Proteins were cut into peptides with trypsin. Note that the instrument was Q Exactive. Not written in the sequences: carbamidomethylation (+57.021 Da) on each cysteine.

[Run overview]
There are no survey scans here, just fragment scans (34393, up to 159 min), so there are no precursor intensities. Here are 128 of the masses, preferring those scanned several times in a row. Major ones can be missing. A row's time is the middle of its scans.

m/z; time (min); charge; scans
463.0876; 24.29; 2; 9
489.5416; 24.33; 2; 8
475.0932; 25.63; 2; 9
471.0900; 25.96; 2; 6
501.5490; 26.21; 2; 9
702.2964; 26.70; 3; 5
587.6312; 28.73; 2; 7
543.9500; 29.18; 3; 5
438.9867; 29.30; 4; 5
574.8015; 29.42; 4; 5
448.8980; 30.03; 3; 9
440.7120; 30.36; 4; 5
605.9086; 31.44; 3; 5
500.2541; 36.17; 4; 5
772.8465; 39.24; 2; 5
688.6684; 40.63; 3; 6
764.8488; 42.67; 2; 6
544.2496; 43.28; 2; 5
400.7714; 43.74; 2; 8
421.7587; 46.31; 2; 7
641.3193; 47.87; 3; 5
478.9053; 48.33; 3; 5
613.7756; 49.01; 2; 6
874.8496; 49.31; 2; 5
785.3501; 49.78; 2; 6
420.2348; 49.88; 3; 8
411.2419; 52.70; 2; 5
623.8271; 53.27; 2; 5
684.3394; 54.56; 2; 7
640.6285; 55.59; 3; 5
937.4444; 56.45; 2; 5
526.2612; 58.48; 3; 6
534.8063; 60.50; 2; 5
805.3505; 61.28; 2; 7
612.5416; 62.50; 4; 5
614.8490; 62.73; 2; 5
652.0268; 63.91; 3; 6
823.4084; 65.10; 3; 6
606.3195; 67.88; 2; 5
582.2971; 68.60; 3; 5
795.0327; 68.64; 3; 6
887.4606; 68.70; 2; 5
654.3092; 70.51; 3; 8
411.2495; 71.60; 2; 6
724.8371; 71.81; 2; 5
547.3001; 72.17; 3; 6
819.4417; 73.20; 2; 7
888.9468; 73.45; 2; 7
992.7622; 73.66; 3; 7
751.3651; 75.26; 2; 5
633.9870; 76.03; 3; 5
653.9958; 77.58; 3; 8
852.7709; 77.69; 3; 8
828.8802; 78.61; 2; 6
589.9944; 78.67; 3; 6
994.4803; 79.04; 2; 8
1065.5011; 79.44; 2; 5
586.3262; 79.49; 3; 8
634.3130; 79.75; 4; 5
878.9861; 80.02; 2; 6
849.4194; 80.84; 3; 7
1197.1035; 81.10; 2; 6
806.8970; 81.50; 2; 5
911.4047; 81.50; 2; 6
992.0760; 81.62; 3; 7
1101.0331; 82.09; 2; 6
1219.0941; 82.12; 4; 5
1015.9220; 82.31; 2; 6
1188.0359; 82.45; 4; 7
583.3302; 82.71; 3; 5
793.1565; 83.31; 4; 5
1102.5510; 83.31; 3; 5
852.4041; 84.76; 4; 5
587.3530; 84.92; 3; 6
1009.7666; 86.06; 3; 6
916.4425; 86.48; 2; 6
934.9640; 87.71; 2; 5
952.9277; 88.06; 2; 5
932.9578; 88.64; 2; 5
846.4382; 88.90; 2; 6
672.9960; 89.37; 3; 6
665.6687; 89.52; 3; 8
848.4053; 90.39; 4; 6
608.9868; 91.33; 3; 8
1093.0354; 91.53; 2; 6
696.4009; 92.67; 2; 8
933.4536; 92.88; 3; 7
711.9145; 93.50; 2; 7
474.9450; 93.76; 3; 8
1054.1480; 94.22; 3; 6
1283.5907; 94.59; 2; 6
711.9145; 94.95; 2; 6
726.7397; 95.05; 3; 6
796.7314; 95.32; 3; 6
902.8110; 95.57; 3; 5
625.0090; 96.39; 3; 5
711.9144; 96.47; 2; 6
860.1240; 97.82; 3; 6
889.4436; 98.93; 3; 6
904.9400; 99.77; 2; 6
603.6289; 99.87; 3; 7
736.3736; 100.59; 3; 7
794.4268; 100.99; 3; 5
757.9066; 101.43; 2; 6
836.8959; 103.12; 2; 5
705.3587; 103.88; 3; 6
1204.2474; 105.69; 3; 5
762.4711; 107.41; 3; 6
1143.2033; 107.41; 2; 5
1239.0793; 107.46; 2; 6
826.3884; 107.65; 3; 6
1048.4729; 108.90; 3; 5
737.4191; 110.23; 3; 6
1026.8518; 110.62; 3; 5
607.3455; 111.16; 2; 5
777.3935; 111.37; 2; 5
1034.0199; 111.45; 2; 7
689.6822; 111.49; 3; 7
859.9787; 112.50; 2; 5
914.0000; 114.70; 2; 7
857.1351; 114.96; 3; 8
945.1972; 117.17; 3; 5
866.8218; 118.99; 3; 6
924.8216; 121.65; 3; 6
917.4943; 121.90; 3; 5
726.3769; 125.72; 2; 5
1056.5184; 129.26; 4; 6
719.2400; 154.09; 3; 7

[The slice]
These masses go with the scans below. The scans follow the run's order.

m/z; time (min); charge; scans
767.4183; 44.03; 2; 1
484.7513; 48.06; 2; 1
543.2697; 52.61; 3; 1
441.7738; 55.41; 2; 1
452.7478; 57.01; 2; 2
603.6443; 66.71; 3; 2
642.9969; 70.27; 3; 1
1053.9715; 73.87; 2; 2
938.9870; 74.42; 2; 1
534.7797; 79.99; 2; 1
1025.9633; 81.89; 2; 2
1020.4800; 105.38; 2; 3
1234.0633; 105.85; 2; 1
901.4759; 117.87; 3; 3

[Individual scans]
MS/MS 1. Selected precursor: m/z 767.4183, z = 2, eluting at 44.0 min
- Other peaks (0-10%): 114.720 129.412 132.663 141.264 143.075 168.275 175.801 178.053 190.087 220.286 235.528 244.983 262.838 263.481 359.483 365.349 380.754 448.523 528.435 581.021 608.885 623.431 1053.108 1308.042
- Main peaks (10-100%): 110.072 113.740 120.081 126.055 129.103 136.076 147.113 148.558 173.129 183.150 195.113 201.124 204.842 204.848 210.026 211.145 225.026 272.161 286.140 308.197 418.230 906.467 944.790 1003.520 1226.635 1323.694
Proposed peptide: LPPPPTSQQGIPSSK 0.80
Peak identities: 147.113 = y1, 418.230 = y4, 1226.635 = y12, 1323.694 = y13, 211.145 = b2, 308.197 = b3, 1003.520 = b10, 129.103 = y1-H2O, 183.150 = a2, 286.140 = int. PTS

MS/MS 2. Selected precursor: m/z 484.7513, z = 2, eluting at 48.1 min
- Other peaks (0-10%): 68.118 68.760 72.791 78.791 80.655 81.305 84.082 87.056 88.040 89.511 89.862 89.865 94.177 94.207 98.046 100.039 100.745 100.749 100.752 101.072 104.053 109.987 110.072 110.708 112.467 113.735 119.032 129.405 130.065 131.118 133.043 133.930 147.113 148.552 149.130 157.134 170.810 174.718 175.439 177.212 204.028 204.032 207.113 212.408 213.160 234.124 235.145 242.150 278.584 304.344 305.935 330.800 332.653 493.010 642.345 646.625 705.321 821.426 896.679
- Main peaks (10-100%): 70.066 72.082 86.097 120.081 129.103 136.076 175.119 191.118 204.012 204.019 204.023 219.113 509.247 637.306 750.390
Proposed peptide: FALQNGYR 0.75
Peak identities: 175.119 = y1, 509.247 = y4, 637.306 = y5, 750.390 = y6, 821.426 = y7, 219.113 = b2, 191.118 = a2, 242.150 = int. LQ, 86.097 = L/I immonium, 87.056 = N immonium, 101.072 = Q immonium, 120.081 = F immonium, 136.076 = Y immonium

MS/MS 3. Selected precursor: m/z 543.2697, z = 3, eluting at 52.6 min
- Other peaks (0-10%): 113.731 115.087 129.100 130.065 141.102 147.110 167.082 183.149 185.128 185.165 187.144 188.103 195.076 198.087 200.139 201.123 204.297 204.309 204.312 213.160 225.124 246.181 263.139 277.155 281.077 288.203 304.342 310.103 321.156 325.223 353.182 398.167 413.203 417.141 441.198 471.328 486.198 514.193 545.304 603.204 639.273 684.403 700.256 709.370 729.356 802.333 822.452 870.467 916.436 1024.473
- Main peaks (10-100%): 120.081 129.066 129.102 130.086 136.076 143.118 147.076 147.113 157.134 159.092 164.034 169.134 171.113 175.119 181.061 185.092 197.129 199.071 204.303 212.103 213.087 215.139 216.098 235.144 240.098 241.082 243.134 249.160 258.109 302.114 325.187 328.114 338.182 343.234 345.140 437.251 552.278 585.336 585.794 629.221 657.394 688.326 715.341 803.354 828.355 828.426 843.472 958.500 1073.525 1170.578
Proposed peptide: SQEIPDDWDAKPVK 0.99
Peak identities: 147.113 = y1, 246.181 = y2, 343.234 = y3, 471.328 = y4, 657.394 = y6, 843.472 = y7, 958.500 = y8, 1073.525 = y9, 1170.578 = y10, 585.794 = y10 2+, 216.098 = b2, 345.140 = b3, 129.102 = y1-H2O, 130.086 = y1-NH3, 325.223 = y3-H2O, 198.087 = b2-H2O, 199.071 = b2-NH3, 328.114 = b3-NH3, 441.198 = b4-NH3, 188.103 = a2, 417.141 = int. DDW, 514.193 = int. PDDW, 629.221 = int. PDDWD, 700.256 = int. PDDWDA, 159.092 = W immonium

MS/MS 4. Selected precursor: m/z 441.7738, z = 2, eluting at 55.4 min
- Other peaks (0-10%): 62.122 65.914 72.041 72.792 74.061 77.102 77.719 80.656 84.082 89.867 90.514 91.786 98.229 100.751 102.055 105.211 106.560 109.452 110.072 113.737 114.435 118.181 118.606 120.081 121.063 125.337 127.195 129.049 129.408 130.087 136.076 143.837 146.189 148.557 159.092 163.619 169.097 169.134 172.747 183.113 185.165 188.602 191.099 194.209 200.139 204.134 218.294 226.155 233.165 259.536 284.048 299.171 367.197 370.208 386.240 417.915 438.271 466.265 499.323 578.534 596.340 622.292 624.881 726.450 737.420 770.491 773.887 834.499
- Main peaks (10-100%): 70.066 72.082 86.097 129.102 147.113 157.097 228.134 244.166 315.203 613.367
Proposed peptide: GVLNLAAPK 0.99
Peak identities: 147.113 = y1, 244.166 = y2, 315.203 = y3, 386.240 = y4, 499.323 = y5, 613.367 = y6, 726.450 = y7, 157.097 = b2, 130.087 = y1-NH3, 226.155 = y2-H2O, 596.340 = y6-NH3, 367.197 = b4-NH3, 129.102 = a2, 169.097 = int. AP, 200.139 = int. LN-CO, 228.134 = int. LN, 299.171 = int. NLA, 370.208 = int. NLAA, 70.066 = P immonium, 72.082 = V immonium, 84.082 = K-NH3 immonium, 86.097 = L/I immonium

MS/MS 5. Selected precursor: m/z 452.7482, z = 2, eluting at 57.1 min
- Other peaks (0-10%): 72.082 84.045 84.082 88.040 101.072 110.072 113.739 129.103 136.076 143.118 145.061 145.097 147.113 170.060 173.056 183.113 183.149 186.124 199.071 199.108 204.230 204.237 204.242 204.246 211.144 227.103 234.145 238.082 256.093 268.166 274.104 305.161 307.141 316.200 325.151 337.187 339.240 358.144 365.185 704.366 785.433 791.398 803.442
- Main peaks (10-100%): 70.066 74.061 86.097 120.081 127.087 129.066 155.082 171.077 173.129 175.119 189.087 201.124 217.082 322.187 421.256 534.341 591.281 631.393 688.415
Proposed peptide: TDGPLVFR 0.99
Peak identities: 175.119 = y1, 322.187 = y2, 421.256 = y3, 534.341 = y4, 631.393 = y5, 316.200 = y5 2+, 688.415 = y6, 803.442 = y7, 217.082 = b2, 274.104 = b3, 305.161 = y2-NH3, 785.433 = y7-H2O, 199.071 = b2-H2O, 256.093 = b3-H2O, 74.061 = a1, 189.087 = a2, 127.087 = int. GP-CO, 145.061 = int. DG-CO, 155.082 = int. GP, 173.056 = int. DG, 183.149 = int. PL-CO, 211.144 = int. PL, 268.166 = int. GPL, 70.066 = P immonium, 72.082 = V immonium, 86.097 = L/I immonium, 88.040 = D immonium, 120.081 = F immonium

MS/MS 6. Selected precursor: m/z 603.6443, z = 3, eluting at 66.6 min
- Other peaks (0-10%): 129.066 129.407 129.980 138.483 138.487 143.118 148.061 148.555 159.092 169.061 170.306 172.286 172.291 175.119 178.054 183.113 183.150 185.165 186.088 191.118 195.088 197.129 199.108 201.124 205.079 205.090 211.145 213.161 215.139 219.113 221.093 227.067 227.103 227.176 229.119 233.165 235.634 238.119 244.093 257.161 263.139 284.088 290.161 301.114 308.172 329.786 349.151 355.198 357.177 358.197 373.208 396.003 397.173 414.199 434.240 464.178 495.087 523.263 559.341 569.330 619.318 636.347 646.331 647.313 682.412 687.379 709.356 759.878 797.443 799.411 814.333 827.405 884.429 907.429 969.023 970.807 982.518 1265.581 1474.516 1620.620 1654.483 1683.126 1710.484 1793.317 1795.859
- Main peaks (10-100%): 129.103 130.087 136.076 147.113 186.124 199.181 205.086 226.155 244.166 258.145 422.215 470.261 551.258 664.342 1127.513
Proposed peptide: HGLNELYGQDLVPEPK 0.99
Peak identities: 147.113 = y1, 244.166 = y2, 373.208 = y3, 470.261 = y4, 235.634 = y4 2+, 569.330 = y5, 682.412 = y6, 797.443 = y7, 982.518 = y9, 195.088 = b2, 308.172 = b3, 422.215 = b4, 551.258 = b5, 664.342 = b6, 827.405 = b7, 884.429 = b8, 1127.513 = b10, 129.103 = y1-H2O, 130.087 = y1-NH3, 226.155 = y2-H2O, 355.198 = y3-H2O, 799.411 = y14-NH3 2+, 290.161 = b3-H2O, 646.331 = b6-H2O, 647.313 = b6-NH3, 523.263 = a5, 636.347 = a6, 185.165 = int. LV-CO, 186.088 = int. GQ, 197.129 = int. VP, 199.108 = int. PE-CO, 201.124 = int. DL-CO, 213.161 = int. LV, 221.093 = int. YG, 227.103 = int. PE, 229.119 = int. DL, 244.093 = int. NE, 301.114 = int. GQD, 349.151 = int. YGQ, 357.177 = int. LNE, 414.199 = int. GLNE, 464.178 = int. YGQD, 136.076 = Y immonium

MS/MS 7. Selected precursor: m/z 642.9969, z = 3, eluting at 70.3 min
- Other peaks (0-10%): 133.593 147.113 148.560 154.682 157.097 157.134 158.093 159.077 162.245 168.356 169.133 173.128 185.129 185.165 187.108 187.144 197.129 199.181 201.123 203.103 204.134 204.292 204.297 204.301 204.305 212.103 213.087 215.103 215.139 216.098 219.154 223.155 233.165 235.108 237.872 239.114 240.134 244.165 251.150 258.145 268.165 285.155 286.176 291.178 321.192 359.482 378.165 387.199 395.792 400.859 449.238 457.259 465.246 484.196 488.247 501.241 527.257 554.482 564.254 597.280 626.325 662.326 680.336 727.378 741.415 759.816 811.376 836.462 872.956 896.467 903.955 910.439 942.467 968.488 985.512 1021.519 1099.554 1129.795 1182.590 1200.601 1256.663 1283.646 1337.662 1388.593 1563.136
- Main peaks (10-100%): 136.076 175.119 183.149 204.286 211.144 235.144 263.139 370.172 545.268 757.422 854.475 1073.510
Proposed peptide: YVDVIHTNMPLVGTPDR 0.99
Peak identities: 175.119 = y1, 387.199 = y3, 488.247 = y4, 545.268 = y5, 757.422 = y7, 854.475 = y8, 985.512 = y9, 1099.554 = y10, 1200.601 = y11, 1337.662 = y12, 263.139 = b2, 378.165 = b3, 727.378 = b6, 942.467 = b8, 1073.510 = b9, 1283.646 = b11, 158.093 = y1-NH3, 370.172 = y3-NH3, 527.257 = y5-H2O, 626.325 = y6-H2O, 836.462 = y8-H2O, 968.488 = y9-NH3, 1182.590 = y11-H2O, 235.144 = a2, 157.097 = int. VG, 159.077 = int. GT, 183.149 = int. PL-CO, 187.108 = int. VD-CO, 211.144 = int. PL, 213.087 = int. PD, 215.103 = int. VD, 216.098 = int. TN, 223.155 = int. IH-CO, 239.114 = int. HT, 240.134 = int. VGT-H2O, 251.150 = int. IH, 258.145 = int. VGT, 465.246 = int. DVIH, 484.196 = int. HTNM, 136.076 = Y immonium

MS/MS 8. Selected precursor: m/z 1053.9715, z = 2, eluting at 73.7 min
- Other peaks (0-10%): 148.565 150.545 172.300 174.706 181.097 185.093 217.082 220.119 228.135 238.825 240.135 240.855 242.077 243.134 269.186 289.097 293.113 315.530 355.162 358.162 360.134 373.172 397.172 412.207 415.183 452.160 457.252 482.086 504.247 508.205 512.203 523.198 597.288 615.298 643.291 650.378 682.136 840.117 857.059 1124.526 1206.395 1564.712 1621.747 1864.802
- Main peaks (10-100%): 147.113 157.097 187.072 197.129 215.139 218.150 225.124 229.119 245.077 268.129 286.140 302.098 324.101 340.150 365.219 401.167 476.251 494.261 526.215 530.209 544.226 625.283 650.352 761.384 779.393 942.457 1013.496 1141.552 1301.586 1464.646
Proposed peptide: ELDEGVYCQAYEGVEFAK 0.95
Peak identities: 147.113 = y1, 218.150 = y2, 365.219 = y3, 494.261 = y4, 650.352 = y6, 779.393 = y7, 942.457 = y8, 1013.496 = y9, 1141.552 = y10, 1301.586 = y11, 1464.646 = y12, 1864.802 = y16, 243.134 = b2, 358.162 = b3, 544.226 = b5, 643.291 = b6, 476.251 = y4-H2O, 761.384 = y7-H2O, 1124.526 = y10-NH3, 225.124 = b2-H2O, 340.150 = b3-H2O, 526.215 = b5-H2O, 625.283 = b6-H2O, 215.139 = a2, 615.298 = a6, 157.097 = int. GV, 187.072 = int. EG, 217.082 = int. DE-CO, 229.119 = int. LD, 245.077 = int. DE, 268.129 = int. EGV-H2O, 286.140 = int. EGV, 289.097 = int. CQ, 293.113 = int. YE, 302.098 = int. DEG, 324.101 = int. YC, 360.134 = int. CQA, 401.167 = int. DEGV, 415.183 = int. LDEG, 452.160 = int. YCQ, 523.198 = int. YCQA

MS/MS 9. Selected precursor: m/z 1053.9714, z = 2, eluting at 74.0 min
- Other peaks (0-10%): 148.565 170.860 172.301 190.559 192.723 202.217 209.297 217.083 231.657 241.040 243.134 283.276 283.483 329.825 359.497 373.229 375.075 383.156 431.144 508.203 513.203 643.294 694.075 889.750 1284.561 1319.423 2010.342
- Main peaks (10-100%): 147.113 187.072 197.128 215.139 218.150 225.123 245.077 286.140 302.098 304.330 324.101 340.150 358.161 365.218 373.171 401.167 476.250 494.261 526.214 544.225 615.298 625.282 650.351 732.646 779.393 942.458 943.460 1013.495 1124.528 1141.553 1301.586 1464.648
Same precursor as scan 8 and at about the same time. The peaks in common include scan 8's y4, y6, y7, y8, y9, y10, y11 and y12.
Proposed peptide: ELDEGVYCQAYEGVEFAK 0.99
Peak identities: 147.113 = y1, 218.150 = y2, 365.218 = y3, 494.261 = y4, 650.351 = y6, 779.393 = y7, 942.458 = y8, 1013.495 = y9, 1141.553 = y10, 1301.586 = y11, 1464.648 = y12, 243.134 = b2, 358.161 = b3, 544.225 = b5, 643.294 = b6, 476.250 = y4-H2O, 1124.528 = y10-NH3, 1284.561 = y11-NH3, 225.123 = b2-H2O, 340.150 = b3-H2O, 526.214 = b5-H2O, 625.282 = b6-H2O, 215.139 = a2, 615.298 = a6, 187.072 = int. EG, 217.083 = int. DE-CO, 245.077 = int. DE, 286.140 = int. EGV, 302.098 = int. DEG, 324.101 = int. YC, 401.167 = int. DEGV, 943.460 = y8 isotope

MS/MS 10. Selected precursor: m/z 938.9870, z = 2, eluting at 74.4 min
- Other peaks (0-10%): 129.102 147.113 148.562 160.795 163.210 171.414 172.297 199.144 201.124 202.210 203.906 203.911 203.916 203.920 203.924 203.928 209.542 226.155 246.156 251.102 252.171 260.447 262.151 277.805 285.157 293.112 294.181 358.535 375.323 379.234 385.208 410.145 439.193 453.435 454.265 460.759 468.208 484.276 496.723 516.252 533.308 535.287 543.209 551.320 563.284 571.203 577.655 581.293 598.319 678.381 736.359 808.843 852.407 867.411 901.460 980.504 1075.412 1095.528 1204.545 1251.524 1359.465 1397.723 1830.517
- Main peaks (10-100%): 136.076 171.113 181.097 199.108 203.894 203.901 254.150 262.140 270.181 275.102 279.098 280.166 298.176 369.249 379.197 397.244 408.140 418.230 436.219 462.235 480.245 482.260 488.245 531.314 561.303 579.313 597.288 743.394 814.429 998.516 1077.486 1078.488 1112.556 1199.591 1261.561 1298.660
Proposed peptide: [Gln->pyro-Glu]-QGIPTVVSNPSAPDIGVDK 0.99
Peak identities: 147.113 = y1, 262.140 = y2, 418.230 = y4, 531.314 = y5, 743.394 = y7, 814.429 = y8, 901.460 = y9, 998.516 = y10, 1112.556 = y11, 1199.591 = y12, 1298.660 = y13, 1397.723 = y14, 379.197 = b4, 480.245 = b5, 579.313 = b6, 678.381 = b7, 129.102 = y1-H2O, 980.504 = y10-H2O, 1095.528 = y11-NH3, 462.235 = b5-H2O, 561.303 = b6-H2O, 254.150 = a3, 551.320 = a6, 171.113 = int. GI, 181.097 = int. PT-H2O, 199.108 = int. PT, 199.144 = int. VV, 201.124 = int. TV, 270.181 = int. IGV, 280.166 = int. PTV-H2O, 298.176 = int. PTV, 385.208 = int. DIGV, 397.244 = int. PTVV, 468.208 = int. PSAPD, 482.260 = int. PDIGV, 484.276 = int. PTVVS, 581.293 = int. PSAPDI, 597.288 = int. PDIGVD, 598.319 = int. PTVVSN

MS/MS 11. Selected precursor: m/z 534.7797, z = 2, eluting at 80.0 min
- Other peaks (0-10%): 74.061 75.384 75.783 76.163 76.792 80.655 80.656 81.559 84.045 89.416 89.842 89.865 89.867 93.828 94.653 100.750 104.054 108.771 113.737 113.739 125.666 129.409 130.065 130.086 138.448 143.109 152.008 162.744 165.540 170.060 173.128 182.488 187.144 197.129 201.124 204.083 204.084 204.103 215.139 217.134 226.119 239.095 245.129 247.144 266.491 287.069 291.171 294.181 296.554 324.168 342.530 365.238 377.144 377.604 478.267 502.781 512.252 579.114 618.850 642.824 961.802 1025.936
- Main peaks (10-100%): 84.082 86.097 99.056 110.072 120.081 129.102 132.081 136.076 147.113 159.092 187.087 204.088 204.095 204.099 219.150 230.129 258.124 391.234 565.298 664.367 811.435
Proposed peptide: AWFVSSPFK 0.99
Peak identities: 147.113 = y1, 294.181 = y2, 391.234 = y3, 478.267 = y4, 565.298 = y5, 664.367 = y6, 811.435 = y7, 258.124 = b2, 129.102 = y1-H2O, 130.086 = y1-NH3, 230.129 = a2, 84.082 = K-NH3 immonium, 120.081 = F immonium, 159.092 = W immonium

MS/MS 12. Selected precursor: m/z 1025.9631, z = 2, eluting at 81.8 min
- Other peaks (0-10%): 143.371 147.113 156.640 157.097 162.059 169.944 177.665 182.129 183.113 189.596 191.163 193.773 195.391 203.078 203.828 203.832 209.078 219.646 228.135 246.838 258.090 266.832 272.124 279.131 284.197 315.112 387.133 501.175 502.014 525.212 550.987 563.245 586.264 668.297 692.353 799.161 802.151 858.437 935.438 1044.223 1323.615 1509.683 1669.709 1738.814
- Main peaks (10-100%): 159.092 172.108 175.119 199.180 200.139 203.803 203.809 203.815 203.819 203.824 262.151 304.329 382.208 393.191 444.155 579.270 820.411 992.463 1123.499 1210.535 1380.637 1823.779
Proposed peptide: QVGPCEGISMGDQLWMSR 0.99
Peak identities: 175.119 = y1, 262.151 = y2, 393.191 = y3, 579.270 = y4, 692.353 = y5, 820.411 = y6, 935.438 = y7, 992.463 = y8, 1123.499 = y9, 1210.535 = y10, 1323.615 = y11, 1380.637 = y12, 1509.683 = y13, 1669.709 = y14, 1823.779 = y16, 228.135 = b2, 382.208 = b4, 525.212 = b5-NH3, 200.139 = a2, 157.097 = int. VG, 258.090 = int. PC, 315.112 = int. GPC, 387.133 = int. PCE, 444.155 = int. GPCE, 159.092 = W immonium

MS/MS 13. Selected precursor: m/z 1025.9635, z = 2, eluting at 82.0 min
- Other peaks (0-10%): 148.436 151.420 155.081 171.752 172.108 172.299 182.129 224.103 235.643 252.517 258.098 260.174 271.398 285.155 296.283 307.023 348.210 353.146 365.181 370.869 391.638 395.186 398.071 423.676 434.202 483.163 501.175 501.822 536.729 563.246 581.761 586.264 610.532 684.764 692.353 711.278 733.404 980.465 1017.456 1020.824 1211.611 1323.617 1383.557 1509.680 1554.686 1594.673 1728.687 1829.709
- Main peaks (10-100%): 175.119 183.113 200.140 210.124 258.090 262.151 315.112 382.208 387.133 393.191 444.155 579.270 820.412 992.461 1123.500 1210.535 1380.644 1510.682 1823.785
Same precursor as scan 12 and at about the same time. Recurring here: that scan's y6, y8, y9, y10, y11, y12, y13 and y16.
Proposed peptide: QVGPCEGISMGDQLWMSR 0.99
Peak identities: 175.119 = y1, 262.151 = y2, 393.191 = y3, 579.270 = y4, 692.353 = y5, 820.412 = y6, 992.461 = y8, 1123.500 = y9, 1210.535 = y10, 1323.617 = y11, 1380.644 = y12, 1509.680 = y13, 1823.785 = y16, 285.155 = b3, 382.208 = b4, 210.124 = b2-H2O, 365.181 = b4-NH3, 711.278 = b7-NH3, 200.140 = a2, 1017.456 = precursor-NH3 2+, 155.081 = int. GP, 258.090 = int. PC, 315.112 = int. GPC, 387.133 = int. PCE, 444.155 = int. GPCE, 1510.682 = y13 isotope

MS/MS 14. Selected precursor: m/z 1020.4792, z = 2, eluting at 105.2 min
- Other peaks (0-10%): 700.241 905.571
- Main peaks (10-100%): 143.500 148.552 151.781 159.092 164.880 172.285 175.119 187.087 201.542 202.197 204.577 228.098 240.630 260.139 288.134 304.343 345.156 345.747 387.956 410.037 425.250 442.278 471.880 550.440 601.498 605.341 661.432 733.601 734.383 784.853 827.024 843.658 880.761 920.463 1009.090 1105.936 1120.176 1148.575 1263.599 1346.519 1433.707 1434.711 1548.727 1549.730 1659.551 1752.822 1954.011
Proposed peptide: TWGFDGLDLDWEYPAVR 0.99
Peak identities: 175.119 = y1, 442.278 = y4, 605.341 = y5, 734.383 = y6, 920.463 = y7, 1148.575 = y9, 1263.599 = y10, 1433.707 = y12, 1548.727 = y13, 1752.822 = y15, 288.134 = b2, 345.156 = b3, 425.250 = y4-NH3, 260.139 = a2, 159.092 = W immonium, 1549.730 = y13 isotope

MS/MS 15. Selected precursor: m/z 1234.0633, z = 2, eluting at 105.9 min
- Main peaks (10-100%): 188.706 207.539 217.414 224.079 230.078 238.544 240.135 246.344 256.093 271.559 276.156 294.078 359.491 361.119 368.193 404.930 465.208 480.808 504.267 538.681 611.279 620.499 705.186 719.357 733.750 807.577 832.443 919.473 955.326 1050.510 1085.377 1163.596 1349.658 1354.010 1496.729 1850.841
Proposed peptide: DNMPAAQNEFDAIMSISQDIEK 0.99
Peak identities: 276.156 = y2, 504.267 = y4, 719.357 = y6, 832.443 = y7, 919.473 = y8, 1050.510 = y9, 1163.596 = y10, 1349.658 = y12, 1496.729 = y13, 230.078 = b2, 361.119 = b3, 1850.841 = y16-NH3, 240.135 = int. PAA, 368.193 = int. PAAQ, 611.279 = int. PAAQNE

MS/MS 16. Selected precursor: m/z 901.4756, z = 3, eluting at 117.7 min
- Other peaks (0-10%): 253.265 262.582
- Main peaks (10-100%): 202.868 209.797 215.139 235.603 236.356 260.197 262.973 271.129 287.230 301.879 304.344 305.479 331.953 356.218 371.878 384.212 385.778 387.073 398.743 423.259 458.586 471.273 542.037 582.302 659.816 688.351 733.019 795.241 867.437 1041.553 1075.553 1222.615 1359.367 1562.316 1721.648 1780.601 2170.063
Proposed peptide: not identified

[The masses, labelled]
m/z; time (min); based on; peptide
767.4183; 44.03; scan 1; LPPPPTSQQGIPSSK (uncertain)
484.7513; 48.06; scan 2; FALQNGYR (uncertain)
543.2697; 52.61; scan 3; SQEIPDDWDAKPVK
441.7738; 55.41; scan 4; GVLNLAAPK
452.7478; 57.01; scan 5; TDGPLVFR
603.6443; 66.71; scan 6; HGLNELYGQDLVPEPK
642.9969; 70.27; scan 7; YVDVIHTNMPLVGTPDR
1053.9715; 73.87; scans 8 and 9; ELDEGVYCQAYEGVEFAK
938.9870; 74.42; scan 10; [Gln->pyro-Glu]-QGIPTVVSNPSAPDIGVDK
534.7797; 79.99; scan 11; AWFVSSPFK
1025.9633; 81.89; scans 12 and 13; QVGPCEGISMGDQLWMSR
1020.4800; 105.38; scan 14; TWGFDGLDLDWEYPAVR
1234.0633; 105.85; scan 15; DNMPAAQNEFDAIMSISQDIEK
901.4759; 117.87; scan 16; unknown